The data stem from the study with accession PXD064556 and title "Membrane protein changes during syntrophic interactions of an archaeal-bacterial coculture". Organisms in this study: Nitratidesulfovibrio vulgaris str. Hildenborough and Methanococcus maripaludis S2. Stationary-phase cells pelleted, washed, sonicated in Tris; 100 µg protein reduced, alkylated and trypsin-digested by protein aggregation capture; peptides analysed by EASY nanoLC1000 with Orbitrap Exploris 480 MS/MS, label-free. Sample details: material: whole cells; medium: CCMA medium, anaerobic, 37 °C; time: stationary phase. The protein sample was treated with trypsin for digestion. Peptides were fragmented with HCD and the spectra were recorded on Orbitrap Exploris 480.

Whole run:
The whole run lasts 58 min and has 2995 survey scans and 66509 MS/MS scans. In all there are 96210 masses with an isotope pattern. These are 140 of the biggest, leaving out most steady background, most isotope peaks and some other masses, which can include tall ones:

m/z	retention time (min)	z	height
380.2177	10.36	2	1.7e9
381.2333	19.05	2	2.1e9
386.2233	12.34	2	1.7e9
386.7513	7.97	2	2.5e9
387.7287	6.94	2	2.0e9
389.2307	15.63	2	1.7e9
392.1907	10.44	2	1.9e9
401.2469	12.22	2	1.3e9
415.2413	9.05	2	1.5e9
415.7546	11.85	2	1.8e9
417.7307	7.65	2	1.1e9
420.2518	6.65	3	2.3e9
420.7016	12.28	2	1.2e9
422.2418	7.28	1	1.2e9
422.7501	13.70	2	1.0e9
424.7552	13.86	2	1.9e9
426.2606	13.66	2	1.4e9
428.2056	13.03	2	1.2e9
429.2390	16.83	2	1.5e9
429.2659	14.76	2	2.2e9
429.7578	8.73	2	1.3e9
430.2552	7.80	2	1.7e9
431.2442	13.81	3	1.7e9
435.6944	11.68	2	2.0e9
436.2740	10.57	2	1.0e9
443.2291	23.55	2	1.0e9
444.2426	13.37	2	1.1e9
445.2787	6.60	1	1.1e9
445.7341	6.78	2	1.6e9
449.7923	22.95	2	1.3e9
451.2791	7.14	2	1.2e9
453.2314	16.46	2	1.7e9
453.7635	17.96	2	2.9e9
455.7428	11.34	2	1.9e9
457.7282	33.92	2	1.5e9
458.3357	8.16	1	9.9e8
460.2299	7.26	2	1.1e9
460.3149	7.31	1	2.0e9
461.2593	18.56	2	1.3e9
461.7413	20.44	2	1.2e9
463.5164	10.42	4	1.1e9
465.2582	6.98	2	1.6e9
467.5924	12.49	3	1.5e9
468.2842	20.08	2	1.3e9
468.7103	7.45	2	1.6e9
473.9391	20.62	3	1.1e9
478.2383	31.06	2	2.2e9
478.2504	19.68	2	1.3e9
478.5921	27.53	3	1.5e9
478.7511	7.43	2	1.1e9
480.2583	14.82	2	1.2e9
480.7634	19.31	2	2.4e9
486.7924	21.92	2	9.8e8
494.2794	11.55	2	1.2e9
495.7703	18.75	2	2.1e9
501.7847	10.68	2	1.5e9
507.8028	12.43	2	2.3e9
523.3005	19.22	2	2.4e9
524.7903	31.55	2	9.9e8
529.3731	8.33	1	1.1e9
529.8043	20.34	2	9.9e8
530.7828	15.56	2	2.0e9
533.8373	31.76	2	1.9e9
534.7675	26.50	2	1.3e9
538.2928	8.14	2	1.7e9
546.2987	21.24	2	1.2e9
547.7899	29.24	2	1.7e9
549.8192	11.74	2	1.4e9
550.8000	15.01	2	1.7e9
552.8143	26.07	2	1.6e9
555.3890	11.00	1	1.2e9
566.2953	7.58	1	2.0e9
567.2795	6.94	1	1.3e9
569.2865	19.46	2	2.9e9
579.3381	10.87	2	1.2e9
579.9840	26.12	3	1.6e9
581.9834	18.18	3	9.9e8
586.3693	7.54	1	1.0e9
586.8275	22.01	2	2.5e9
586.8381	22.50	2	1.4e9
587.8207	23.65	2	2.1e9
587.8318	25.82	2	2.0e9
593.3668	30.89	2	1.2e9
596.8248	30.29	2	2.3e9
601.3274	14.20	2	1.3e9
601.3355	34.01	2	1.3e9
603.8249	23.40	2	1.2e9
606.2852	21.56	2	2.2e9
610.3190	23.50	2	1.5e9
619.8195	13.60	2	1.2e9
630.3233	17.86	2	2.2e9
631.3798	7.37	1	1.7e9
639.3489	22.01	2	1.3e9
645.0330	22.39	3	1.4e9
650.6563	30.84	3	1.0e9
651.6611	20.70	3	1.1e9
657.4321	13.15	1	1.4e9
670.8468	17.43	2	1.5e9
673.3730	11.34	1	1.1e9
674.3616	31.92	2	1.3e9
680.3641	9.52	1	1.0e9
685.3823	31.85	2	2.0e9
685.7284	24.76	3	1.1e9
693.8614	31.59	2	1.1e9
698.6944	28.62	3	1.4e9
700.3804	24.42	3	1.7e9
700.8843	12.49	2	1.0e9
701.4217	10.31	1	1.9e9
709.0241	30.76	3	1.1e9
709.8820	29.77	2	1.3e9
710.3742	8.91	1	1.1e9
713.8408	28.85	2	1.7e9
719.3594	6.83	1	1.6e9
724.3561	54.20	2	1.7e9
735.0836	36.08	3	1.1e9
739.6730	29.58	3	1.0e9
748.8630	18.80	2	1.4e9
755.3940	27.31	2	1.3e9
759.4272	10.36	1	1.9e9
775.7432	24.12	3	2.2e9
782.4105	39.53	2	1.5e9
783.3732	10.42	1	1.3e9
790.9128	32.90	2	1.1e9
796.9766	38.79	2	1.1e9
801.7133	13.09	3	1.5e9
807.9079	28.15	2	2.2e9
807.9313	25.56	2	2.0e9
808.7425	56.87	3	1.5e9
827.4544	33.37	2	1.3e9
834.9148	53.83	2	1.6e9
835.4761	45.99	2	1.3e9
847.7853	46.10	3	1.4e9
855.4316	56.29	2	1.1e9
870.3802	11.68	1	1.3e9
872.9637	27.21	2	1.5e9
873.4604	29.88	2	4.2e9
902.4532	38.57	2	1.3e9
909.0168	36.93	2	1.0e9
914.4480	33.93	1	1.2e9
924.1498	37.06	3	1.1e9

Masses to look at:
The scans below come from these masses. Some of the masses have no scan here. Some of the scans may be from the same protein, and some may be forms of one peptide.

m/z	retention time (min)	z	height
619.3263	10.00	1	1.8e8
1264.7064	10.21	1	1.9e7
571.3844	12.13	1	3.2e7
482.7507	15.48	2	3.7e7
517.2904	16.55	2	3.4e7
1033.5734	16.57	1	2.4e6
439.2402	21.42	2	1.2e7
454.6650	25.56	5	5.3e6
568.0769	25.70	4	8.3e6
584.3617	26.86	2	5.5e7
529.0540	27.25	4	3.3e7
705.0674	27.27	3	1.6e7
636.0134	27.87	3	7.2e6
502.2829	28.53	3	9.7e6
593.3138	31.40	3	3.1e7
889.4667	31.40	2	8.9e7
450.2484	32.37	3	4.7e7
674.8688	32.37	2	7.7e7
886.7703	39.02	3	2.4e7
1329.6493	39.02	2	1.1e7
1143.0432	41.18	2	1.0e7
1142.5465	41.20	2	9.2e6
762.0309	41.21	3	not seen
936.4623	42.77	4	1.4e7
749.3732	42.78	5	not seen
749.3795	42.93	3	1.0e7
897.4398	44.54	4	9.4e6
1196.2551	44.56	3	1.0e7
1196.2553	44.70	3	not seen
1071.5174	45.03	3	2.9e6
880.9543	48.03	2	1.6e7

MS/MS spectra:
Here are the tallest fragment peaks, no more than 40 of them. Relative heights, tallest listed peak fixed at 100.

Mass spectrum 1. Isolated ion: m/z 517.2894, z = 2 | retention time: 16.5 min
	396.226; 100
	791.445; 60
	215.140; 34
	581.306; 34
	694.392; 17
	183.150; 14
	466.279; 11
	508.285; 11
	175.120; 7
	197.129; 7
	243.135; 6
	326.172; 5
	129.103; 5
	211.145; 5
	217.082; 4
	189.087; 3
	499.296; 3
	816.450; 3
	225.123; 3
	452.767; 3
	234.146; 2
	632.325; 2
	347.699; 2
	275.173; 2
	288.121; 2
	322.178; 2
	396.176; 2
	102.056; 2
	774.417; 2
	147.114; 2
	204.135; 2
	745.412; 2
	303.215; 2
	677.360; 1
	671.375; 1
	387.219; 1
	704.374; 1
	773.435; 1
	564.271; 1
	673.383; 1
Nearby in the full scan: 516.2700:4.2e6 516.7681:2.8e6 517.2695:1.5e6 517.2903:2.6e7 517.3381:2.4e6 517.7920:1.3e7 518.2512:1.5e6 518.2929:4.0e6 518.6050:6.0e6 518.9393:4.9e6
Sequence: ELPIDYKR
Match probability: 99%
Source protein: Small ribosomal subunit protein bS18 (rpsR, Q72DH2, Nitratidesulfovibrio vulgaris)
Peak identities: a1 102.056 | y1 175.120 | int LP-CO 183.150 | int LP 211.145 | a2 215.140 | b2-H2O 225.123 | b2 243.135 | y2 303.215 | b3-H2O 322.178 | int PID 326.172 | y5^2+ 347.699 | y6-H2O^2+ 387.219 | y6^2+ 396.226 | y7^2+ 452.767 | y3 466.279 | precursor-H2O^2+ 508.285 | y4 581.306 | y5-NH3 677.360 | y5 694.392 | y6-H2O 773.435 | y6-NH3 774.417 | y6 791.445

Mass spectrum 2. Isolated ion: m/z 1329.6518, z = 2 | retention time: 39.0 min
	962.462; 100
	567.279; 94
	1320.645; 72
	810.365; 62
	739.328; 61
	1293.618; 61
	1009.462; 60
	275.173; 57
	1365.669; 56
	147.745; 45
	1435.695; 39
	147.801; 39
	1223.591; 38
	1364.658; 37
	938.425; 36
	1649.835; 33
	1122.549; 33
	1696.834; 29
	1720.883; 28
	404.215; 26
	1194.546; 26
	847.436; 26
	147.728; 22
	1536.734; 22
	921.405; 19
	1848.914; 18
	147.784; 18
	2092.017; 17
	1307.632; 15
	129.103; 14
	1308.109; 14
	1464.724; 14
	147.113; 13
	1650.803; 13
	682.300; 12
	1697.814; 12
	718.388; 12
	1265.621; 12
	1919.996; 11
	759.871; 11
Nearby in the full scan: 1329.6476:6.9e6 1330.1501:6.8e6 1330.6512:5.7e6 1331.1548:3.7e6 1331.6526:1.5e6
Sequence: AFRETLEDTMVAATLAQAGDYEGAK
Match probability: 99%
Source protein: Response regulator (DVU_2966, Q726Z0, Nitratidesulfovibrio vulgaris)
Peak identities: y1-H2O 129.103 | y1 147.113 | y3 275.173 | y4 404.215 | y5 567.279 | y6 682.300 | b6 718.388 | y7 739.328 | b14-H2O^2+ 759.871 | y8 810.365 | b7 847.436 | y9-NH3 921.405 | y9 938.425 | b8 962.462 | y10 1009.462 | y11 1122.549 | b10 1194.546 | y12 1223.591 | a11 1265.621 | b11 1293.618 | precursor-H2O^2+ 1320.645 | b12 1364.658 | y14 1365.669 | b13 1435.695 | y15 1464.724 | b14 1536.734 | b15 1649.835 | y17 1696.834 | b16 1720.883 | b17 1848.914 | b20 2092.017

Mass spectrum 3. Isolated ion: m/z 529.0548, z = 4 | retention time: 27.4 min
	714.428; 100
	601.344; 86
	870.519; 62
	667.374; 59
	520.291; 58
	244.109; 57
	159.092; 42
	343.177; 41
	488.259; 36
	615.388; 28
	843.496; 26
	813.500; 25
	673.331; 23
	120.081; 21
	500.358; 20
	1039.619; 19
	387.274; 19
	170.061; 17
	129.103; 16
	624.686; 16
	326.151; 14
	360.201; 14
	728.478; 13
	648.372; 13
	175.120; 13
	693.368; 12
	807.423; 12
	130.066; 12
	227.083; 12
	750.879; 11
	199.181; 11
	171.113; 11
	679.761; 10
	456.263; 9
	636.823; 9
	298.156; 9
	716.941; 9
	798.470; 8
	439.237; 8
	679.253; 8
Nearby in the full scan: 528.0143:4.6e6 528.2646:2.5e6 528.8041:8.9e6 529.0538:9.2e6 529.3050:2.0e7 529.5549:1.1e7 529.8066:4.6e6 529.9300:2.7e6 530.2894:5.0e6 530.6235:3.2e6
Sequence: LGAFEYHKKPVDIDILVR
Match probability: 99%
Source protein: Response regulator (DVU_2966, Q726Z0, Nitratidesulfovibrio vulgaris)
Peak identities: immonium F 120.081 | b2 171.113 | y1 175.120 | y3 387.274 | y4 500.358 | y5 615.388 | y15^3+ 624.686 | y16^3+ 648.372 | y17^3+ 667.374 | b12^2+ 693.368 | y12^2+ 716.941 | y13^2+ 798.470 | b14^2+ 807.423 | y7 843.496 | y9 1039.619

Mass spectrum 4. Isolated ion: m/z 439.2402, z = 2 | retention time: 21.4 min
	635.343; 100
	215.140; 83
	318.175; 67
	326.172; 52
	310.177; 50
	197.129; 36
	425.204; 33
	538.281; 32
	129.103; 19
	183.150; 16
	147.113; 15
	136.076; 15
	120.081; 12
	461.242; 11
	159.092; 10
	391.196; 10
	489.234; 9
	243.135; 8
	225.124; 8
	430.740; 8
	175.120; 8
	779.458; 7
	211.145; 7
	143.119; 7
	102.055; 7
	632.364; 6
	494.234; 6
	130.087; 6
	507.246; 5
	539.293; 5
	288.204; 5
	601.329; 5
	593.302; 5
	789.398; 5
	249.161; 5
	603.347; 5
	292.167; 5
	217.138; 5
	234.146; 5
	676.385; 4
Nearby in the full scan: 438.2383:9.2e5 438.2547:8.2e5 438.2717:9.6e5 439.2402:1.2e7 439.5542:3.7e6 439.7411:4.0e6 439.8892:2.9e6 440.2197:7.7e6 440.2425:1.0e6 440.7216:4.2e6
Relative to scan 1, the neutral mass is about 156.10 Da lighter. Shared peaks include that scan's b2. Shifted by that mass, divided by the ion's charge: that scan's y2 to 147.113 (y1 here), y3 to 310.177 (y2 here), y4 to 425.204 (y3 here), y6 to 635.343 (y5 here), y6^2+ to 318.175 (y5^2+ here).
Sequence: ELPIDYK
Match probability: 99%
Source protein: Small ribosomal subunit protein bS18 (rpsR, Q72DH2, Nitratidesulfovibrio vulgaris)
Peak identities: a1 102.055 | y1-H2O 129.103 | y1-NH3 130.087 | immonium Y 136.076 | y1 147.113 | int LP-CO 183.150 | int LP 211.145 | a2 215.140 | b2-H2O 225.124 | b2 243.135 | y2-H2O 292.167 | y2 310.177 | y5^2+ 318.175 | int PID 326.172 | y3 425.204 | int PIDY 489.234 | y5 635.343

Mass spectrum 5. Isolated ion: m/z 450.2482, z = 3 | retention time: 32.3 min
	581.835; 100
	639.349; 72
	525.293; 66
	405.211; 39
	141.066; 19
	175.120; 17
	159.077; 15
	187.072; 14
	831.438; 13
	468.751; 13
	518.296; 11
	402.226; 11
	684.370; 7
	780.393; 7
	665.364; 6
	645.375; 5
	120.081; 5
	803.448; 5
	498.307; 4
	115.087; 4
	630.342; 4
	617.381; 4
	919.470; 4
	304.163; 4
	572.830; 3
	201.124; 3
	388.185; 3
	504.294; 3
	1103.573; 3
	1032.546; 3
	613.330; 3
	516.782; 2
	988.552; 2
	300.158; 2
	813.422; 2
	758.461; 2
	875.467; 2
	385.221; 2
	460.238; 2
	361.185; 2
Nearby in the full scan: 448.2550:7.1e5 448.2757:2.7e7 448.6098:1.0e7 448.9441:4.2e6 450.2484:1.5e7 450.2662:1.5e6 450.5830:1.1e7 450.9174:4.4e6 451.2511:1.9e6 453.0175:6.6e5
Sequence: ADILRDFITER
Match probability: 99%
Source protein: Small ribosomal subunit protein bS18 (rpsR, Q72DH2, Nitratidesulfovibrio vulgaris)
Peak identities: immonium F 120.081 | a2 159.077 | y1 175.120 | b2 187.072 | b3 300.158 | y2 304.163 | int LRD 385.221 | y3-NH3 388.185 | y3 405.211 | y7-NH3^2+ 460.238 | y7^2+ 468.751 | int DILR 498.307 | y8-NH3^2+ 516.782 | y4 518.296 | y8^2+ 525.293 | y9-H2O^2+ 572.830 | y9^2+ 581.835 | y10-H2O^2+ 630.342 | y10^2+ 639.349 | y5 665.364 | b6 684.370 | y6 780.393 | a7 803.448 | b7-H2O 813.422 | b7 831.438 | y7-NH3 919.470 | y8-NH3 1032.546

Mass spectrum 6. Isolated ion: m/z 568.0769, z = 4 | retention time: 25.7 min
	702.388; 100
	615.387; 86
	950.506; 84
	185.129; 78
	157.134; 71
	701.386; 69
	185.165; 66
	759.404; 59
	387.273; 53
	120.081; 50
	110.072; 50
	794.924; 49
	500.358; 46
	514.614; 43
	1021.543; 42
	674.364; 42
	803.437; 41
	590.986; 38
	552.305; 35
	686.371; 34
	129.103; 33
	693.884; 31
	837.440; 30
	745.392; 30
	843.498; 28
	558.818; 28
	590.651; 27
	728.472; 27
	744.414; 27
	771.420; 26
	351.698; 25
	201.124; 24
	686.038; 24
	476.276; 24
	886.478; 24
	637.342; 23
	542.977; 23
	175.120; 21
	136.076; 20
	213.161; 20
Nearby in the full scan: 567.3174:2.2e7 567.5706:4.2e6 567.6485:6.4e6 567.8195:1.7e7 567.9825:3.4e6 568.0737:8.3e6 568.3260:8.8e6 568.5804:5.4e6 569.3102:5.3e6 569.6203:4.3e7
Compared with scan 3, this peptide measures about 156.09 Da heavier. Recurring here: scan 3's y1, y3, y4, y5 and y7. Shifted by that mass, divided by the ion's charge: that scan's b12^2+ to 771.420 (b13^2+ here).
Sequence: RLGAFEYHKKPVDIDILVR
Match probability: 90%
Source protein: Response regulator (DVU_2966, Q726Z0, Nitratidesulfovibrio vulgaris)
Peak identities: immonium H 110.072 | immonium F 120.081 | immonium Y 136.076 | y1 175.120 | y3 387.273 | b12^3+ 476.276 | y4 500.358 | b13^3+ 514.614 | b14^3+ 552.305 | b15^3+ 590.651 | b15^3+ iso1 590.986 | y5 615.387 | b6 674.364 | y6 728.472 | b13^2+ 771.420 | b7 837.440 | y7 843.498

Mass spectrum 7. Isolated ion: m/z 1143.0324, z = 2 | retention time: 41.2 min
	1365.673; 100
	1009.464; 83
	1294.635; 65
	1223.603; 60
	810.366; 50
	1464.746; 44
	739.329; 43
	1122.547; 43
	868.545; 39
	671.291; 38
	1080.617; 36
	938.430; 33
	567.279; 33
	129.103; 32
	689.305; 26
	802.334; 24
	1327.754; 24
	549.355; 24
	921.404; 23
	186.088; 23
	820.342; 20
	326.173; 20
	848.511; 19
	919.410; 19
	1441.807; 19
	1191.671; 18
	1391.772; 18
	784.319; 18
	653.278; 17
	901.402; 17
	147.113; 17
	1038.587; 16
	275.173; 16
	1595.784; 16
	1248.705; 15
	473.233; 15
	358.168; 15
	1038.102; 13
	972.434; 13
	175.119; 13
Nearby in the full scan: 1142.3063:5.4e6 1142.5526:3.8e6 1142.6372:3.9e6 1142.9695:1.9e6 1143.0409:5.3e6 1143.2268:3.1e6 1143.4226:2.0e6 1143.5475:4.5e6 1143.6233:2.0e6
Sequence: ETLEDTMVAATLAQAGDYEGAK via the M+1 peak
Match probability: 90%
Source protein: Response regulator (DVU_2966, Q726Z0, Nitratidesulfovibrio vulgaris)
Peak identities: y1-H2O 129.103 | y1 147.113 | y3 275.173 | b3-H2O 326.173 | y5 567.279 | b6-H2O 671.291 | b6 689.305 | y7 739.329 | b7-H2O 802.334 | y8 810.366 | b7 820.342 | b8-H2O 901.402 | b8 919.410 | y9-NH3 921.404 | y9 938.430 | b9-H2O 972.434 | y10 1009.464 | y11 1122.547 | y12 1223.603 | y13 1294.635 | y14 1365.673 | y15 1464.746 | y16 1595.784

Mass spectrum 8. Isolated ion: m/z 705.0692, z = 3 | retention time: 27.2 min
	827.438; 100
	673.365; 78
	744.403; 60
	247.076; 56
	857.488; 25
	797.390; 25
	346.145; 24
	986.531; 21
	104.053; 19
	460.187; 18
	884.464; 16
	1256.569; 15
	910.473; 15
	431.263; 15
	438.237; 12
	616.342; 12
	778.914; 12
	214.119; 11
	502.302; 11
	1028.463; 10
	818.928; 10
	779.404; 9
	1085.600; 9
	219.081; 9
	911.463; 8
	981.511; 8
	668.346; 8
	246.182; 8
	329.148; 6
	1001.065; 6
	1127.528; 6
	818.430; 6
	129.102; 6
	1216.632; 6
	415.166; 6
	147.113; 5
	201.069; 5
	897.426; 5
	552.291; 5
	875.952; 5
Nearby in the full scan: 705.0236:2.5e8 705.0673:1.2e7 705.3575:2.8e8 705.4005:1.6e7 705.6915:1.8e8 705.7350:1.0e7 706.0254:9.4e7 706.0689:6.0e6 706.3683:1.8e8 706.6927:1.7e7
Sequence: LGAFEYHKKPVDIDILVR
Match probability: 50%
Source protein: Response regulator (DVU_2966, Q726Z0, Nitratidesulfovibrio vulgaris), if the peptide is right
Peak identities: no assignments
Probable co-eluting peptide: MDVNPPDKMVELAGNAGQVK (3+, m/z 705.02): y1 147.113 | y2 246.182 | b2 247.076 | b3 346.145 | y4 431.263 | b4 460.187 | y5 502.302 | y6 616.342 | y7 673.365 | y8 744.403 | y9 857.488 | y10 986.531 | y11 1085.600 | b10 1127.528 | y12 1216.632 | b11 1256.569

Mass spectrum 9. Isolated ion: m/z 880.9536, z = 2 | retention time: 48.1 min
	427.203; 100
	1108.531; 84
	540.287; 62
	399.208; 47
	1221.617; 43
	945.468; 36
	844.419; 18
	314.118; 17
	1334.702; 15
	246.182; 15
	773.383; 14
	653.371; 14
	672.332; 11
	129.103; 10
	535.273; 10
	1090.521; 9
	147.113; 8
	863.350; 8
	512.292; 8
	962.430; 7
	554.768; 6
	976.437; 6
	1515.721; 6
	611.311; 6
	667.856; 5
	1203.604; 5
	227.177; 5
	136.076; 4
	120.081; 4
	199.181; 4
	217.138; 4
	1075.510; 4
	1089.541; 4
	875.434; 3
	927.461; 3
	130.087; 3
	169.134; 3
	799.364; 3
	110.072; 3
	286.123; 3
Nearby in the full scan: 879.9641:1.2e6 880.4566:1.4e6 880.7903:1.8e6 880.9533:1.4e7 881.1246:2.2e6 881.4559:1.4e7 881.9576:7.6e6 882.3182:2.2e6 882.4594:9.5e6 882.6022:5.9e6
Sequence: (pyro)-QMALLIYTATHSSDVK
Match probability: 99%
Source protein: Small ribosomal subunit protein bS18 (rpsR, Q72DH2, Nitratidesulfovibrio vulgaris)
Peak identities: immonium H 110.072 | y1-H2O 129.103 | y1-NH3 130.087 | immonium Y 136.076 | y1 147.113 | int LL-CO 199.181 | int LL 227.177 | y2 246.182 | a3 286.123 | b3 314.118 | a4 399.208 | b4 427.203 | a5 512.292 | y5 535.273 | b5 540.287 | y10^2+ 554.768 | y11^2+ 611.311 | b6 653.371 | y12^2+ 667.856 | y6 672.332 | y7 773.383 | y8 844.419 | y9-H2O 927.461 | y9 945.468 | y10-H2O 1090.521 | y10 1108.531 | y11-H2O 1203.604 | y11 1221.617 | y12 1334.702 | b14 1515.721

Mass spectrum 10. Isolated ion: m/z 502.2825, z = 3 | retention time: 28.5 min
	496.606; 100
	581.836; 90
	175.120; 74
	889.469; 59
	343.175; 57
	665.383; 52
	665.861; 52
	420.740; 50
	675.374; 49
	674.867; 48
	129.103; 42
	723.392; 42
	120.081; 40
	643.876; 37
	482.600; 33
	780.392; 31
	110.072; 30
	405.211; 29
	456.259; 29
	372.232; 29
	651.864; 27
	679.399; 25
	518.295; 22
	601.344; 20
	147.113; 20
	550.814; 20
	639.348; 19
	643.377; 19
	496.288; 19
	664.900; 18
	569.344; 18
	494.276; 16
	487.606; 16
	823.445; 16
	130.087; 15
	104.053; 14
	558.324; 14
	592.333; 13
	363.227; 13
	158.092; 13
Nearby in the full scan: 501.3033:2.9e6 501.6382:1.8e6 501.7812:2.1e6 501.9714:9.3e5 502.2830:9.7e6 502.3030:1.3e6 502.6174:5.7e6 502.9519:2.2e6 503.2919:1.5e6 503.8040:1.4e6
Compared with scan 5, this peptide measures about 156.10 Da heavier. Shared peaks include that scan's y1, y3, y4, y6, y9^2+ and y10^2+. Moved by the same mass: that scan's b2 to 343.175 (b3 here), b3 to 456.259 (b4 here).
Sequence: RADILRDFITER
Match probability: 99%
Source protein: Small ribosomal subunit protein bS18 (rpsR, Q72DH2, Nitratidesulfovibrio vulgaris)
Peak identities: immonium F 120.081 | y1-NH3 158.092 | y1 175.120 | b3 343.175 | b6^2+ 363.227 | y3 405.211 | b7^2+ 420.740 | b4 456.259 | b8^2+ 494.276 | precursor-NH3^3+ 496.606 | y4 518.295 | b9^2+ 550.814 | b5 569.344 | y9^2+ 581.836 | b10-H2O^2+ 592.333 | b10^2+ 601.344 | y10^2+ 639.348 | b11^2+ 665.861 | y11^2+ 674.867 | y11^2+ iso1 675.374 | y6 780.392 | b7-NH3 823.445

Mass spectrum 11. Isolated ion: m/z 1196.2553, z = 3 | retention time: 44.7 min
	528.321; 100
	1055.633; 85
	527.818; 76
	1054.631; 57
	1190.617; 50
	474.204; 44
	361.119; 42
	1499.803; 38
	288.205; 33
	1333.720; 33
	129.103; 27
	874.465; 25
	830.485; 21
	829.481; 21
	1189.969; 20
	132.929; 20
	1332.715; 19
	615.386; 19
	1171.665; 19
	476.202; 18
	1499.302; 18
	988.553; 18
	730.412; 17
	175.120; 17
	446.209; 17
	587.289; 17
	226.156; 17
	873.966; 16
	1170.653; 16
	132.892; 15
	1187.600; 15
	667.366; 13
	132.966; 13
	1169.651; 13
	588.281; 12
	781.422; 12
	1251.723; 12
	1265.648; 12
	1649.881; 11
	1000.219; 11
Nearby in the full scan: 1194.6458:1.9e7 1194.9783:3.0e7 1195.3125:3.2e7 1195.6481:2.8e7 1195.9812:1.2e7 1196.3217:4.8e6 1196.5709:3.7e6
Sequence: AFRETLEDTMVAATLAQAGDYEGAKQILDESDK
Match probability: 60%
Source protein: Response regulator (DVU_2966, Q726Z0, Nitratidesulfovibrio vulgaris), if the peptide is right
Peak identities: y1-H2O 129.103 | b5-H2O 587.289 | b5-NH3 588.281

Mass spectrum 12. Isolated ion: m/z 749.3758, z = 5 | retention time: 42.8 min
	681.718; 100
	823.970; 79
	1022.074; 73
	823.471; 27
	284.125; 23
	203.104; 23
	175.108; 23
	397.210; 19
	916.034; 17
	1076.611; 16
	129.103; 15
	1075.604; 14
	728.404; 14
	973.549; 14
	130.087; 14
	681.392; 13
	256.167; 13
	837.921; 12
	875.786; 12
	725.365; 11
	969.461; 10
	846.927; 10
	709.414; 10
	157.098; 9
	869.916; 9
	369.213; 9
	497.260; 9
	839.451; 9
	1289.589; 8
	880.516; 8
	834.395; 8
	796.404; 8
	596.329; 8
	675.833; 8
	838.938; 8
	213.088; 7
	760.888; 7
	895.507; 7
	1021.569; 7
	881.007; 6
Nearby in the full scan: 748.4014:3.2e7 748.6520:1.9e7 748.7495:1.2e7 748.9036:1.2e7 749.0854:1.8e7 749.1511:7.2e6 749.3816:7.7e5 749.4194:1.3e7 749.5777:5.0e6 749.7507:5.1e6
Sequence: RAFRETLEDTMVAATLAQAGDYEGAKQILDESDK
Match probability: 60%
Source protein: Response regulator (DVU_2966, Q726Z0, Nitratidesulfovibrio vulgaris), if the peptide is right
Peak identities: y1-H2O 129.103 | y1-NH3 130.087 | b11^2+ 675.833 | b12^2+ 725.365 | b13^2+ 760.888 | b14^2+ 796.404 | y15^2+ 834.395 | b15-H2O^2+ 837.921 | b15^2+ 846.927 | y16^2+ 869.916 | y18^2+ 969.461

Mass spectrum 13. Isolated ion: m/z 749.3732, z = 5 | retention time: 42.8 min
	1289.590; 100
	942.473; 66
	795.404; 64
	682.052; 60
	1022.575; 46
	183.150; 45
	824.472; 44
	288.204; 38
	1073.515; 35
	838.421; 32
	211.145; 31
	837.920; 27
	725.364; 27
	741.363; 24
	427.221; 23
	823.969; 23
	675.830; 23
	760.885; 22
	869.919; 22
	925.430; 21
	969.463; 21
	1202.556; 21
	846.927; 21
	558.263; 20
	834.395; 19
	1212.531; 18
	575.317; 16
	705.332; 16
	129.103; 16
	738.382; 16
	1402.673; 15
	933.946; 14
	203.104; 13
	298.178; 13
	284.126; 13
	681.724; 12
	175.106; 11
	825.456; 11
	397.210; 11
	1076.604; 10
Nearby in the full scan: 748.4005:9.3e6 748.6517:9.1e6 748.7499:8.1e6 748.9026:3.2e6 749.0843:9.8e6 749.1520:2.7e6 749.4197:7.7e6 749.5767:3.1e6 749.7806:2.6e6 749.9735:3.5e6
Sequence: RAFRETLEDTMVAATLAQAGDYEGAKQILDESDK
Match probability: 60%
Source protein: Response regulator (DVU_2966, Q726Z0, Nitratidesulfovibrio vulgaris), if the peptide is right
Peak identities: y1-H2O 129.103 | b11^2+ 675.830 | b12^2+ 725.364 | b13^2+ 760.885 | y15^2+ 834.395 | b15-H2O^2+ 837.920 | b15-NH3^2+ 838.421 | b15^2+ 846.927 | y16^2+ 869.919 | y17-NH3^2+ 925.430 | y17^2+ 933.946 | y18^2+ 969.463

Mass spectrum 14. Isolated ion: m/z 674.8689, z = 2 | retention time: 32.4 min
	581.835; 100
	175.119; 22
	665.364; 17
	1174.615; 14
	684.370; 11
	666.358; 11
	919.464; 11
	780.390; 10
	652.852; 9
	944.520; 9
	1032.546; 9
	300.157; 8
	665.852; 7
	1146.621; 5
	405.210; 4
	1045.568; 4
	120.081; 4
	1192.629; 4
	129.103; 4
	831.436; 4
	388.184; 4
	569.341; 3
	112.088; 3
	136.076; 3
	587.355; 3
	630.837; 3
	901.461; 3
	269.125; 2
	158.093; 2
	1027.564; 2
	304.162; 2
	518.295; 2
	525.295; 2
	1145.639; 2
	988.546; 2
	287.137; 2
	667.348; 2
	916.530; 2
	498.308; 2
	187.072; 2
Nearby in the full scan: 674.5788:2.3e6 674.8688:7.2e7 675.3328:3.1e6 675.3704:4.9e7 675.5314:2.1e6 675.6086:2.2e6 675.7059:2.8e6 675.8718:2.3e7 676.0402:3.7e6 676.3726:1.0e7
Same neutral mass as scan 5, at another charge and at about the same time. Shared peaks include scan 5's y1, y2, y3, y4, y5, y6, y8^2+ and y9^2+.
Sequence: ADILRDFITER
Match probability: 99%
Source protein: Small ribosomal subunit protein bS18 (rpsR, Q72DH2, Nitratidesulfovibrio vulgaris)
Peak identities: immonium R-NH3 112.088 | immonium F 120.081 | y1-NH3 158.093 | y1 175.119 | b2 187.072 | y2-NH3 287.137 | b3 300.157 | y2 304.162 | y3-NH3 388.184 | y3 405.210 | int DILR 498.308 | y4 518.295 | y8^2+ 525.295 | b5 569.341 | y9^2+ 581.835 | y10-NH3^2+ 630.837 | y5 665.364 | precursor-NH3^2+ 666.358 | b6-NH3 667.348 | b6 684.370 | y6 780.390 | b7 831.436 | a8 916.530 | y7-NH3 919.464 | b8 944.520 | b9-H2O 1027.564 | y8-NH3 1032.546 | b9 1045.568 | y9-NH3 1145.639 | a10 1146.621 | b10 1174.615

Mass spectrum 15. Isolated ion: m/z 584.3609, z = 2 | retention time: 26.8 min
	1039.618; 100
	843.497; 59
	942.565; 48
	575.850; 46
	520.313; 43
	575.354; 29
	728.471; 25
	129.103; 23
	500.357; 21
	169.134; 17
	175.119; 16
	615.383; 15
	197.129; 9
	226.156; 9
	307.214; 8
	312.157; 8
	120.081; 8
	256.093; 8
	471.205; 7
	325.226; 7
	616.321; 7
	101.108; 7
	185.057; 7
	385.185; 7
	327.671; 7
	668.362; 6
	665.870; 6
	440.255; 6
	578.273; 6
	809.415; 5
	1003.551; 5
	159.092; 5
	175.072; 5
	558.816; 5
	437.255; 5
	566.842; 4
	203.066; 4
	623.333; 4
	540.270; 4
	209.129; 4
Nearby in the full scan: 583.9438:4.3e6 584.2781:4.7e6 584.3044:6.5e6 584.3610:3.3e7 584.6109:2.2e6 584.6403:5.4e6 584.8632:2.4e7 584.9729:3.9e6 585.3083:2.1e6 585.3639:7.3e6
Compared with scan 3, the neutral mass is about 945.48 Da lighter. Recurring here: scan 3's y1, y4, y5, y7 and y9.
Sequence: KPVDIDILVR
Match probability: 99%
Source protein: Response regulator (DVU_2966, Q726Z0, Nitratidesulfovibrio vulgaris)
Peak identities: a1 101.108 | int PV-CO 169.134 | y1 175.119 | int PV 197.129 | b2-NH3 209.129 | b2 226.156 | b3-H2O 307.214 | int PVD 312.157 | b3 325.226 | b4 440.255 | y4 500.357 | y9^2+ 520.313 | int PVDID 540.270 | precursor-H2O^2+ 575.354 | precursor-NH3^2+ 575.850 | y5 615.383 | b6 668.362 | y6 728.471 | y7 843.497 | y8 942.565 | y9 1039.618

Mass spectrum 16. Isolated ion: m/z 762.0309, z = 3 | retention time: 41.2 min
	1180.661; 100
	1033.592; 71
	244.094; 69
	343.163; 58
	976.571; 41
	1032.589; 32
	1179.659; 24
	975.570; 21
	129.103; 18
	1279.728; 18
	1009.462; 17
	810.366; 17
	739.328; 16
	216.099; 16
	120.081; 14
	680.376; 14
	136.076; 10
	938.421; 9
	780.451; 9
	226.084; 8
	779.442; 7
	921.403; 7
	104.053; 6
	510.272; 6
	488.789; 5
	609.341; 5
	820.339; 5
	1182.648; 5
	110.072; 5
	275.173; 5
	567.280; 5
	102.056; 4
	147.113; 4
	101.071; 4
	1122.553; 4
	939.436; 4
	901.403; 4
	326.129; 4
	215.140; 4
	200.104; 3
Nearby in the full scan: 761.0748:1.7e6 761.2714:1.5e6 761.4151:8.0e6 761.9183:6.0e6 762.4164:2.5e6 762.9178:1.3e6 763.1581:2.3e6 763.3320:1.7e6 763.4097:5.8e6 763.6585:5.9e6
Compared with scan 2, the neutral mass is about 374.22 Da lighter. The peaks in common include that scan's y1, y3, y5, y7, y8, y9, y10 and y11. Shifted by that mass: scan 2's b10 to 820.339 (b7 here).
Sequence: ETLEDTMVAATLAQAGDYEGAK
Match probability: 90%
Source protein: Response regulator (DVU_2966, Q726Z0, Nitratidesulfovibrio vulgaris)
Peak identities: immonium Q 101.071 | a1 102.056 | immonium M 104.053 | y1-H2O 129.103 | immonium Y 136.076 | y1 147.113 | y3 275.173 | y5 567.280 | y7 739.328 | y8 810.366 | b7 820.339 | b8-H2O 901.403 | y9-NH3 921.403 | y9 938.421 | y10 1009.462 | y11 1122.553
Probable co-eluting peptide: NEVFGPVVAVFSTR (2+, m/z 761.41): b2 244.094 | b3 343.163 | y4 510.272 | y5 609.341 | y6 680.376 | y7 779.442 | y9 975.570 | y10 1032.589 | y11 1179.659

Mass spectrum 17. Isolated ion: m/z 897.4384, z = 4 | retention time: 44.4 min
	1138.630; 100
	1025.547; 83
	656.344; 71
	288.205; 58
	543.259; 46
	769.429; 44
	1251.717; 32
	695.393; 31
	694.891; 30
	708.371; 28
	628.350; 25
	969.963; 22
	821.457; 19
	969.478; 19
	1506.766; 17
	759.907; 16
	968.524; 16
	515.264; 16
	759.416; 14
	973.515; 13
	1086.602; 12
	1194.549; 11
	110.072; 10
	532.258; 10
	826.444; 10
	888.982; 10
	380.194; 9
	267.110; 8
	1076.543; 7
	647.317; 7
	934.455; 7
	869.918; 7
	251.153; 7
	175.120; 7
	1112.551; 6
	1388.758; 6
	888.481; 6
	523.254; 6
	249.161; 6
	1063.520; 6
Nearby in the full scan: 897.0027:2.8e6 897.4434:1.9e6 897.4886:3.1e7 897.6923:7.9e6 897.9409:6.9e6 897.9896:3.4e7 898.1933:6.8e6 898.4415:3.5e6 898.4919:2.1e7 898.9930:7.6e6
Sequence: AFRETLEDTMVAATLAQAGDYEGAKQILDESDK
Match probability: 60%
Source protein: Response regulator (DVU_2966, Q726Z0, Nitratidesulfovibrio vulgaris), if the peptide is right
Peak identities: b9-H2O^2+ 523.254 | b9^2+ 532.258 | b11^2+ 647.317 | y16^2+ 869.918 | y18^2+ 969.478 | b9 1063.520 | y20^2+ 1076.543 | b10 1194.549
Probable co-eluting peptide: YLEHILGFIGFTDIR (2+, m/z 897.49): y1 175.120 | y2 288.205 | b4 543.259 | b5 656.344 | y6 708.371 | b6 769.429 | y7 821.457 | y8 968.524 | y9 1025.547 | b9 1086.602 | y10 1138.630 | y11 1251.717

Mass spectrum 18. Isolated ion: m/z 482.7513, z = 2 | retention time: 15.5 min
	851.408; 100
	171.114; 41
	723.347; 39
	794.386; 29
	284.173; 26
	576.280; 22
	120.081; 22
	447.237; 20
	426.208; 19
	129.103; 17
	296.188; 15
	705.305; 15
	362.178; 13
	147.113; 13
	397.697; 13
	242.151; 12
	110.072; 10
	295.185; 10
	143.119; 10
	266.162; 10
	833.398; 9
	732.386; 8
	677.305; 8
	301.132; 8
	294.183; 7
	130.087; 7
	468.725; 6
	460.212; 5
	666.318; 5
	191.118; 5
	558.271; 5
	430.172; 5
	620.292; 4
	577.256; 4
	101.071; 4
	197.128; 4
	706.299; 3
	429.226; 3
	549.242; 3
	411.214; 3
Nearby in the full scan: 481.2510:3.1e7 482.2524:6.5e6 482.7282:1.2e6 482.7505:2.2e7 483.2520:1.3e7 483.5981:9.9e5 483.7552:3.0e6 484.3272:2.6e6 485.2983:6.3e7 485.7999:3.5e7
Sequence: LGAFEYHK
Match probability: 99%
Source protein: Response regulator (DVU_2966, Q726Z0, Nitratidesulfovibrio vulgaris)
Peak identities: immonium H 110.072 | immonium F 120.081 | y1-H2O 129.103 | y1-NH3 130.087 | a2 143.119 | y1 147.113 | b2 171.114 | b3 242.151 | y2-H2O 266.162 | y2 284.173 | int YH 301.132 | y5^2+ 362.178 | y6^2+ 397.697 | y7^2+ 426.208 | y3-H2O 429.226 | int EYH 430.172 | y3 447.237 | y4-H2O 558.271 | y4 576.280 | y5 723.347 | y6 794.386 | y7-H2O 833.398 | y7 851.408

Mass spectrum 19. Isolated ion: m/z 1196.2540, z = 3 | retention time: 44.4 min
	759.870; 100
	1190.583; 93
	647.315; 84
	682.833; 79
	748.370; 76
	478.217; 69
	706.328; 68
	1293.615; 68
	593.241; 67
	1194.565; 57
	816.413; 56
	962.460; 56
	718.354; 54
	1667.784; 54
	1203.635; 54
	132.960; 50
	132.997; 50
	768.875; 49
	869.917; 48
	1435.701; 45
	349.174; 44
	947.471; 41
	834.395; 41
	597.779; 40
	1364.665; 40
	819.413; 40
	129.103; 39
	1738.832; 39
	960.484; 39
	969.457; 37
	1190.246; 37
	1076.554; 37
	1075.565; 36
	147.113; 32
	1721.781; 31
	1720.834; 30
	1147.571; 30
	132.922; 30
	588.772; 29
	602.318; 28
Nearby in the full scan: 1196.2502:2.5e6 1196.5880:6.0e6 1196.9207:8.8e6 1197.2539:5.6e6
Relative to scan 2, this peptide measures about 928.45 Da heavier. The peaks in common include scan 2's b8, b11, b12, b13 and y1. Shifted by that mass: that scan's y3 to 1203.635 (y11 here), y7 to 1667.784 (y15 here), y8 to 1738.832 (y16 here).
Sequence: AFRETLEDTMVAATLAQAGDYEGAKQILDESDK
Match probability: 99%
Source protein: Response regulator (DVU_2966, Q726Z0, Nitratidesulfovibrio vulgaris)
Peak identities: y1-H2O 129.103 | y1 147.113 | y3 349.174 | y4 478.217 | b10-H2O^2+ 588.772 | y5 593.241 | b10^2+ 597.779 | y11^2+ 602.318 | b11^2+ 647.315 | b12^2+ 682.833 | y6 706.328 | b13^2+ 718.354 | y13^2+ 748.370 | b14-H2O^2+ 759.870 | b14^2+ 768.875 | b15-H2O^2+ 816.413 | y7 819.413 | y15^2+ 834.395 | y16^2+ 869.917 | y8 947.471 | b18^2+ 960.484 | b8 962.460 | y18^2+ 969.457 | y9 1075.565 | y22^2+ 1147.571 | precursor-H2O^3+ 1190.246 | precursor-NH3^3+ 1190.583 | y11 1203.635 | b11 1293.615 | b12 1364.665 | b13 1435.701 | y15 1667.784 | y16-NH3 1721.781 | y16 1738.832

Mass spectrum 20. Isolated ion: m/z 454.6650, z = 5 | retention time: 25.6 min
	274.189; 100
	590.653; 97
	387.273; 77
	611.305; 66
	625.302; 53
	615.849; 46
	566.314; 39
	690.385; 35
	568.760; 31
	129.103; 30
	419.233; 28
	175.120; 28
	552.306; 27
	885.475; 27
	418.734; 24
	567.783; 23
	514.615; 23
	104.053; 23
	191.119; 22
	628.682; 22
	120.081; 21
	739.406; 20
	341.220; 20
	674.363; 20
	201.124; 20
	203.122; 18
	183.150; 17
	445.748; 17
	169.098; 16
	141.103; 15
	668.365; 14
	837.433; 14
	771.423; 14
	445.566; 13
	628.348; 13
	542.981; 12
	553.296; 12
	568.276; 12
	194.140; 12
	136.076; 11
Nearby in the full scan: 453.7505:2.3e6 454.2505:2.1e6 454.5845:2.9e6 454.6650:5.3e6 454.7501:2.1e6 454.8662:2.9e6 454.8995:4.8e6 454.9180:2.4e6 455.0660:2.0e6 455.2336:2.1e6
The same neutral mass as scan 6, in a different charge state and at about the same time. The peaks in common include that scan's b6, b7, b13^2+, b13^3+, b14^3+, b15^3+, y1 and y3.
Sequence: RLGAFEYHKKPVDIDILVR
Match probability: 99%
Source protein: Response regulator (DVU_2966, Q726Z0, Nitratidesulfovibrio vulgaris)
Peak identities: immonium F 120.081 | immonium Y 136.076 | y1 175.120 | b4-NH3^2+ 191.119 | y3^2+ 194.140 | y2 274.189 | y3 387.273 | b13^3+ 514.615 | b14^3+ 552.306 | b15^3+ 590.653 | b10^2+ 615.849 | b16^3+ 628.348 | b16^3+ iso1 628.682 | b6 674.363 | b13^2+ 771.423 | b7 837.433 | b15^2+ 885.475

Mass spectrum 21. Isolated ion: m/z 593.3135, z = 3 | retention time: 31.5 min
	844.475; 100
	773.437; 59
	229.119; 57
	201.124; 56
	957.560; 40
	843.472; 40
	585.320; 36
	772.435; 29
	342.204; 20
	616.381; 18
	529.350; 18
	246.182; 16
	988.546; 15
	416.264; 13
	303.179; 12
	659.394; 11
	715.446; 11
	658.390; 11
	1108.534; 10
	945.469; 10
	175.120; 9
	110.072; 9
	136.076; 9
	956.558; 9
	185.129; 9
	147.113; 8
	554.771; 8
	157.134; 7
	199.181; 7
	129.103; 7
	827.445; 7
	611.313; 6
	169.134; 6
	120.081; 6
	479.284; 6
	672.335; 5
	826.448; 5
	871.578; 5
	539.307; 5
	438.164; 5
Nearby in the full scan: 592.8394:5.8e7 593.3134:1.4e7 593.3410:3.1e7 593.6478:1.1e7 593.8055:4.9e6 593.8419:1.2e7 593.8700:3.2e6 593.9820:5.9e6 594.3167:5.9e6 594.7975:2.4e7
Against scan 9, the neutral mass is about 17.03 Da heavier. The peaks in common include that scan's y1, y2, y6, y9, y10, y10^2+ and y11^2+.
Sequence: QMALLIYTATHSSDVK
Match probability: 90%
Source protein: Small ribosomal subunit protein bS18 (rpsR, Q72DH2, Nitratidesulfovibrio vulgaris)
Peak identities: immonium H 110.072 | y1-H2O 129.103 | immonium Y 136.076 | y1 147.113 | y2 246.182 | b5-H2O 539.307 | y10^2+ 554.771 | y11^2+ 611.313 | y6 672.335 | y9 945.469 | y10 1108.534
Probable co-eluting peptide: DLLANELIQR (2+, m/z 592.84): y1 175.120 | b2 229.119 | y2 303.179 | b3 342.204 | y3 416.264 | y4 529.350 | y5 658.390 | y6 772.435 | y7 843.472 | y8 956.558

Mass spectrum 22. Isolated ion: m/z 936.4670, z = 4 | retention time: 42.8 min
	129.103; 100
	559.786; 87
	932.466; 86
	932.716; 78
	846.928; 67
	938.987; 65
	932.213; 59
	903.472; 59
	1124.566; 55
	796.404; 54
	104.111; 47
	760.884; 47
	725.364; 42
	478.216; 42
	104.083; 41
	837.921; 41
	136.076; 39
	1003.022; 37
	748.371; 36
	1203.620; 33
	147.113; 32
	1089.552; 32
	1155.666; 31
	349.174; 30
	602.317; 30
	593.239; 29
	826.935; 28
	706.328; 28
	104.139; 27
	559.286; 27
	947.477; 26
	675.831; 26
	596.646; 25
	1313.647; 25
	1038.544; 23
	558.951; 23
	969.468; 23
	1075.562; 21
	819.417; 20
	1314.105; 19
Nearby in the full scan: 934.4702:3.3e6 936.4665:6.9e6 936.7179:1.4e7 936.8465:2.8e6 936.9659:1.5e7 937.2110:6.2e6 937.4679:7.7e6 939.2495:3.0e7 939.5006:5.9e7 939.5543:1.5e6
Against scan 19, this peptide measures about 156.10 Da heavier. Recurring here: scan 19's y6, y7, y8, y9, y11, y11^2+, y13^2+ and y18^2+. Shifted by that mass, divided by the ion's charge: scan 19's b10^2+ to 675.831 (b11^2+ here), b11^2+ to 725.364 (b12^2+ here), b12^2+ to 760.884 (b13^2+ here), b13^2+ to 796.404 (b14^2+ here), b14^2+ to 846.928 (b15^2+ here).
Sequence: RAFRETLEDTMVAATLAQAGDYEGAKQILDESDK
Match probability: 99%
Source protein: Response regulator (DVU_2966, Q726Z0, Nitratidesulfovibrio vulgaris)
Peak identities: y1-H2O 129.103 | immonium Y 136.076 | y1 147.113 | y3 349.174 | y4 478.216 | b9^2+ 559.786 | y5 593.239 | y11^2+ 602.317 | b11^2+ 675.831 | y6 706.328 | b12^2+ 725.364 | y13^2+ 748.371 | b13^2+ 760.884 | b14^2+ 796.404 | y7 819.417 | b15-H2O^2+ 837.921 | b15^2+ 846.928 | b16^2+ 903.472 | precursor-NH3^4+ 932.213 | precursor-NH3^4+ iso1 932.466 | precursor-NH3^4+ iso2 932.716 | b17^2+ 938.987 | y8 947.477 | y18^2+ 969.468 | b18^2+ 1003.022 | b19^2+ 1038.544 | y9 1075.562 | b21^2+ 1124.566 | y11 1203.620

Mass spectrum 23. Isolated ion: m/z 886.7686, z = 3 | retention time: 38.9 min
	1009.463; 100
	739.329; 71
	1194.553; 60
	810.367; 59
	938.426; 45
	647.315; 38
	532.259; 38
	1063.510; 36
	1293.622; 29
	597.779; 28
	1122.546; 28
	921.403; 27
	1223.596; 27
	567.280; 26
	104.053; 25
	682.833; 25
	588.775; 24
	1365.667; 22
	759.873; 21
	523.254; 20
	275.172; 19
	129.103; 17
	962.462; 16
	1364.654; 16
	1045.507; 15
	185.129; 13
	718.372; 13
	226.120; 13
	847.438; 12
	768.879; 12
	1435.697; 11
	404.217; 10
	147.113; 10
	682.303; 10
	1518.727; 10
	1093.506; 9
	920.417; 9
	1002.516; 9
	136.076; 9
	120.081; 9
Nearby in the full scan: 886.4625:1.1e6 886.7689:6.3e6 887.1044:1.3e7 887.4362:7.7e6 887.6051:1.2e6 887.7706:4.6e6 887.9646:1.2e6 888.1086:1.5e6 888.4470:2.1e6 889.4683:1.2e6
Same neutral mass as scan 2, in a different charge state and at about the same time. Shared peaks include that scan's y6, y7, y8, y9, y10, y11, y12 and y14.
Sequence: AFRETLEDTMVAATLAQAGDYEGAK
Match probability: 99%
Source protein: Response regulator (DVU_2966, Q726Z0, Nitratidesulfovibrio vulgaris)
Peak identities: immonium M 104.053 | immonium F 120.081 | y1-H2O 129.103 | immonium Y 136.076 | y1 147.113 | int LA 185.129 | y3 275.172 | y4 404.217 | b9-H2O^2+ 523.254 | b9^2+ 532.259 | y5 567.280 | b10-H2O^2+ 588.775 | b10^2+ 597.779 | b11^2+ 647.315 | y6 682.303 | b12^2+ 682.833 | y7 739.329 | b14-H2O^2+ 759.873 | b14^2+ 768.879 | y8 810.367 | b7 847.438 | y9-H2O 920.417 | y9-NH3 921.403 | y9 938.426 | b8 962.462 | y10 1009.463 | b9-H2O 1045.507 | b9 1063.510 | y11 1122.546 | b10 1194.553 | y12 1223.596 | b11 1293.622 | b12 1364.654 | y14 1365.667 | b13 1435.697 | b14-H2O 1518.727

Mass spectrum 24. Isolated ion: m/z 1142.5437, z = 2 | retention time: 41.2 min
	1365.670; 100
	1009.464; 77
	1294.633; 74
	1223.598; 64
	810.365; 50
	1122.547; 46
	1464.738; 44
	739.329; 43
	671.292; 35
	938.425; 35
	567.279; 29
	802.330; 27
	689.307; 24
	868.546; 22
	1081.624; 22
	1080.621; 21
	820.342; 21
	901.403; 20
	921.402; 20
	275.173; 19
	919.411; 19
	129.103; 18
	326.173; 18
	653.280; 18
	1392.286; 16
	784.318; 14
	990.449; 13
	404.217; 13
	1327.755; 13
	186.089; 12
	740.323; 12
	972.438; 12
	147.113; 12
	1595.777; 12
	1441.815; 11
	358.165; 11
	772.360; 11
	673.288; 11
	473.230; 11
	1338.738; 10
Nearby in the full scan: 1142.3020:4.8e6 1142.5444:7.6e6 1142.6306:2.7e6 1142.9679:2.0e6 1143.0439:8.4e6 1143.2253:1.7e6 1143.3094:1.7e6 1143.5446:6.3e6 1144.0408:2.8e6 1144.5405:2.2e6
Same neutral mass as scan 16, in a different charge state and at about the same time. Recurring here: that scan's y1, y3, y5, y7, y8, y9, y10 and y11.
Sequence: ETLEDTMVAATLAQAGDYEGAK
Match probability: 99%
Source protein: Response regulator (DVU_2966, Q726Z0, Nitratidesulfovibrio vulgaris)
Peak identities: y1-H2O 129.103 | y1 147.113 | y3 275.173 | b3-H2O 326.173 | int LED 358.165 | y4 404.217 | b4 473.230 | y5 567.279 | b6-H2O 671.292 | b6 689.307 | y7 739.329 | b7-H2O 802.330 | y8 810.365 | b7 820.342 | b8-H2O 901.403 | b8 919.411 | y9-NH3 921.402 | y9 938.425 | b9-H2O 972.438 | b9 990.449 | y10 1009.464 | y11 1122.547 | y12 1223.598 | y13 1294.633 | y14 1365.670 | y15 1464.738 | y16 1595.777

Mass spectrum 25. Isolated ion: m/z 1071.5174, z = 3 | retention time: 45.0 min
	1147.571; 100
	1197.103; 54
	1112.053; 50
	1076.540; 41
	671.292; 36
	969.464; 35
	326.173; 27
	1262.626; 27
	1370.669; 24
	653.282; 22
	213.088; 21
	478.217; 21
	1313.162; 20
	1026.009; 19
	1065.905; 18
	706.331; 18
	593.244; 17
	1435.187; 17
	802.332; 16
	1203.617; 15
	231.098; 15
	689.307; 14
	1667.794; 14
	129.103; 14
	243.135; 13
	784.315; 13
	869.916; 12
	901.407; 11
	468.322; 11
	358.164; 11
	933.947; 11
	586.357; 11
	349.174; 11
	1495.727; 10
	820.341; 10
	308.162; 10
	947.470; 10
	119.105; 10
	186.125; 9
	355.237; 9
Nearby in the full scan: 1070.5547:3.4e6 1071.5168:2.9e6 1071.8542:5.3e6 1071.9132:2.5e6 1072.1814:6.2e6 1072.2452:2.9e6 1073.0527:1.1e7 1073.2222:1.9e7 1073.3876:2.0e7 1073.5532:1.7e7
Compared with scan 19, this peptide measures about 374.21 Da lighter. Recurring here: that scan's y5, y6, y8, y11, y15, y16^2+, y18^2+ and y22^2+.
Sequence: ETLEDTMVAATLAQAGDYEGAKQILDESDK
Match probability: 99%
Source protein: Response regulator (DVU_2966, Q726Z0, Nitratidesulfovibrio vulgaris)
Peak identities: y1-H2O 129.103 | b2-H2O 213.088 | b2 231.098 | int LE 243.135 | b3-H2O 326.173 | y3 349.174 | int QIL 355.237 | int LED 358.164 | y4 478.217 | y5 593.244 | b6-H2O 671.292 | b6 689.307 | y6 706.331 | b7-H2O 802.332 | b7 820.341 | y16^2+ 869.916 | b8-H2O 901.407 | y17^2+ 933.947 | y8 947.470 | y18^2+ 969.464 | y19^2+ 1026.009 | y20^2+ 1076.540 | y21^2+ 1112.053 | y22^2+ 1147.571 | y23^2+ 1197.103 | y11 1203.617 | y24^2+ 1262.626 | y25^2+ 1313.162 | y26^2+ 1370.669 | y27^2+ 1435.187 | y13 1495.727 | y15 1667.794

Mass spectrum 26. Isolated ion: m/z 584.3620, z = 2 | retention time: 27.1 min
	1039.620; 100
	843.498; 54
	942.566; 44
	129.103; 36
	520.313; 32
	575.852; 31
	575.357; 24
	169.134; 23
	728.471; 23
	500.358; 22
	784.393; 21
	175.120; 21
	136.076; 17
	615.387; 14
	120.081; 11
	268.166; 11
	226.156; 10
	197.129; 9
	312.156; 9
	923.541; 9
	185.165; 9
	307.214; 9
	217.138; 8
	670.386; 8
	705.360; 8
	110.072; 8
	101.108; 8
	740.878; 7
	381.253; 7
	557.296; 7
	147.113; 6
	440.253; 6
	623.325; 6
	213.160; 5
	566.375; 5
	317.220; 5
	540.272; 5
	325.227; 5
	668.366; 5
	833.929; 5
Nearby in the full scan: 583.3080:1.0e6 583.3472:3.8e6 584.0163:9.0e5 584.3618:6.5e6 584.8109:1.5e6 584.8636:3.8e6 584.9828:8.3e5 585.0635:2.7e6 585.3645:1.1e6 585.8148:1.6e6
The same precursor as scan 15 and at about the same time. Recurring here: scan 15's y1, y4, y5, y6, y7, y8, y9 and y9^2+.
Sequence: KPVDIDILVR
Match probability: 99%
Source protein: Response regulator (DVU_2966, Q726Z0, Nitratidesulfovibrio vulgaris)
Peak identities: a1 101.108 | int PV-CO 169.134 | y1 175.120 | int LV-CO 185.165 | int PV 197.129 | int LV 213.160 | b2 226.156 | b5-H2O^2+ 268.166 | b3-H2O 307.214 | int PVD 312.156 | b3 325.227 | b4 440.253 | y4 500.358 | y9^2+ 520.313 | int PVDID 540.272 | precursor-H2O^2+ 575.357 | precursor-NH3^2+ 575.852 | y5 615.387 | b6 668.366 | y6 728.471 | y7 843.498 | y8 942.566 | y9 1039.620

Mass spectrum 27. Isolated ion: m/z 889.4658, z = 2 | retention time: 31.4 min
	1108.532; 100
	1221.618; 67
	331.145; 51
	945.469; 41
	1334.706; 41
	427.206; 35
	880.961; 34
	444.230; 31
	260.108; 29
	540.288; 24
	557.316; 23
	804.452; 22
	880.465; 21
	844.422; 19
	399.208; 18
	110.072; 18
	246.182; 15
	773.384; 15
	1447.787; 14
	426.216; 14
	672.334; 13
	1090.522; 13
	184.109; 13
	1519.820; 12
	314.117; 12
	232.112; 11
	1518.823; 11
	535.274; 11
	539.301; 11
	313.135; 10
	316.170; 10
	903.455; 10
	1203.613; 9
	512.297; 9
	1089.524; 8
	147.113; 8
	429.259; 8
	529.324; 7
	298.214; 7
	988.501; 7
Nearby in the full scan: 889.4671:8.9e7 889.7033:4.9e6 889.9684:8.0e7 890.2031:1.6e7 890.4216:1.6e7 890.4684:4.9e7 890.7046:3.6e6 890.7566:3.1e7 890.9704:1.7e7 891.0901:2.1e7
The same neutral mass as scan 21, in a different charge state and at about the same time. Recurring here: that scan's y1, y2, y6, y9 and y10.
Sequence: QMALLIYTATHSSDVK
Match probability: 99%
Source protein: Small ribosomal subunit protein bS18 (rpsR, Q72DH2, Nitratidesulfovibrio vulgaris)
Peak identities: immonium H 110.072 | y1 147.113 | a2 232.112 | y2 246.182 | b2 260.108 | int ALL 298.214 | b3-H2O 313.135 | b3-NH3 314.117 | int MAL 316.170 | b3 331.145 | b4-H2O 426.216 | b4-NH3 427.206 | int MALL 429.259 | b4 444.230 | y5 535.274 | b5-H2O 539.301 | b5-NH3 540.288 | b5 557.316 | y6 672.334 | y7 773.384 | y8 844.422 | precursor-H2O^2+ 880.465 | precursor-NH3^2+ 880.961 | y9 945.469 | y10-H2O 1090.522 | y10 1108.532 | y11-H2O 1203.613 | y11 1221.618 | y12 1334.706 | y13 1447.787 | y14 1518.823 | y14 iso1 1519.820

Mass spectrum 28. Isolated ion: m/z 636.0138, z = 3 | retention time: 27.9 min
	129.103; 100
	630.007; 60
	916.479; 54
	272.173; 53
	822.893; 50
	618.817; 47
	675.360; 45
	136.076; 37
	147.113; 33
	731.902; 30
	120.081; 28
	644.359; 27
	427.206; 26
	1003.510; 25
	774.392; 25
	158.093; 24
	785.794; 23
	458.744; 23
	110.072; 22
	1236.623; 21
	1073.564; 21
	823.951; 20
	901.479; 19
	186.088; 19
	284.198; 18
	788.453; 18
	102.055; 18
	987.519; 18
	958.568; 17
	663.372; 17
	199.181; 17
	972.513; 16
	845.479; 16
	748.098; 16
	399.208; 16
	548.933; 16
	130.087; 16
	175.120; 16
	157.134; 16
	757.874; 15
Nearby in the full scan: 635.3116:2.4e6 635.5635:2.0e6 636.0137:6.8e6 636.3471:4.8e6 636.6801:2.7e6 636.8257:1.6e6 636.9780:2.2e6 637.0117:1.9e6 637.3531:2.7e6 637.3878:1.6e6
Compared with scan 21, the neutral mass is about 128.10 Da heavier. Recurring here: that scan's y1. Shifted by that mass, divided by the ion's charge: that scan's y9 to 1073.564 (y10 here), y10 to 1236.623 (y11 here), y10^2+ to 618.817 (y11^2+ here), y11^2+ to 675.360 (y12^2+ here).
Sequence: QMALLIYTATHSSDVKK
Match probability: 99%
Source protein: Small ribosomal subunit protein bS18 (rpsR, Q72DH2, Nitratidesulfovibrio vulgaris)
Peak identities: immonium H 110.072 | y1-H2O 129.103 | y1-NH3 130.087 | immonium Y 136.076 | y1 147.113 | b4-NH3 427.206 | y11^2+ 618.817 | precursor-H2O^3+ 630.007 | y6 663.372 | y12^2+ 675.360 | y13^2+ 731.902 | b14-H2O^2+ 757.874 | y8 901.479 | y9 972.513 | y10 1073.564 | y11 1236.623

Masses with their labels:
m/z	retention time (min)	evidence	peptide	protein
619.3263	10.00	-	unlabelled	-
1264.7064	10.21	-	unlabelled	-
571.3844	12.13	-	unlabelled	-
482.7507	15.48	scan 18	LGAFEYHK	Response regulator (Q726Z0)
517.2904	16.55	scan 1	ELPIDYKR	rpsR
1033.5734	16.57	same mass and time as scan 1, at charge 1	ELPIDYKR	rpsR
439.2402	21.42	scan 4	ELPIDYK	rpsR
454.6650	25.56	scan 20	RLGAFEYHKKPVDIDILVR	Response regulator (Q726Z0)
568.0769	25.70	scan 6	RLGAFEYHKKPVDIDILVR	Response regulator (Q726Z0)
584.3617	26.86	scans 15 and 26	KPVDIDILVR	Response regulator (Q726Z0)
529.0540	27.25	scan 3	LGAFEYHKKPVDIDILVR	Response regulator (Q726Z0)
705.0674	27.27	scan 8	LGAFEYHKKPVDIDILVR (uncertain)	Response regulator (Q726Z0), if the peptide is right
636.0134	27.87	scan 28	QMALLIYTATHSSDVKK	rpsR
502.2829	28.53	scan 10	RADILRDFITER	rpsR
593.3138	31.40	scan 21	QMALLIYTATHSSDVK	rpsR
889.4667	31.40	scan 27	QMALLIYTATHSSDVK	rpsR
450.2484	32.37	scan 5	ADILRDFITER	rpsR
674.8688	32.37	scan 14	ADILRDFITER	rpsR
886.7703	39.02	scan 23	AFRETLEDTMVAATLAQAGDYEGAK	Response regulator (Q726Z0)
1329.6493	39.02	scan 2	AFRETLEDTMVAATLAQAGDYEGAK	Response regulator (Q726Z0)
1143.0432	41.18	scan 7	ETLEDTMVAATLAQAGDYEGAK via the M+1 peak	Response regulator (Q726Z0)
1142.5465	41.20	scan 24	ETLEDTMVAATLAQAGDYEGAK	Response regulator (Q726Z0)
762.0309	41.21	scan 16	ETLEDTMVAATLAQAGDYEGAK	Response regulator (Q726Z0)
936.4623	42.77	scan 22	RAFRETLEDTMVAATLAQAGDYEGAKQILDESDK	Response regulator (Q726Z0)
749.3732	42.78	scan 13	RAFRETLEDTMVAATLAQAGDYEGAKQILDESDK (uncertain)	Response regulator (Q726Z0), if the peptide is right
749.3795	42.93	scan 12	RAFRETLEDTMVAATLAQAGDYEGAKQILDESDK (uncertain)	Response regulator (Q726Z0), if the peptide is right
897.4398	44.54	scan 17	AFRETLEDTMVAATLAQAGDYEGAKQILDESDK (uncertain)	Response regulator (Q726Z0), if the peptide is right
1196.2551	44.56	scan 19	AFRETLEDTMVAATLAQAGDYEGAKQILDESDK	Response regulator (Q726Z0)
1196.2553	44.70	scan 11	AFRETLEDTMVAATLAQAGDYEGAKQILDESDK (uncertain)	Response regulator (Q726Z0), if the peptide is right
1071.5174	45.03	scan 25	ETLEDTMVAATLAQAGDYEGAKQILDESDK	Response regulator (Q726Z0)
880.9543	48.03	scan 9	(pyro)-QMALLIYTATHSSDVK	rpsR

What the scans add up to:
- Scans 1, 4, 5, 9, 10, 14, 21, 27 and 28: 6 peptides of Small ribosomal subunit protein bS18 (rpsR, Q72DH2, Nitratidesulfovibrio vulgaris). These scans cover residues 21-39 and 67-83 of its 87 residues.
- Scans 2, 3, 6, 7, 15, 16, 18, 19, 20, 22, 23, 24, 25 and 26: 9 peptides of Response regulator (DVU_2966, Q726Z0, Nitratidesulfovibrio vulgaris). These scans cover residues 96-114 and 118-151 of its 151 residues. Scans 8, 11, 12, 13 and 17 may belong here too.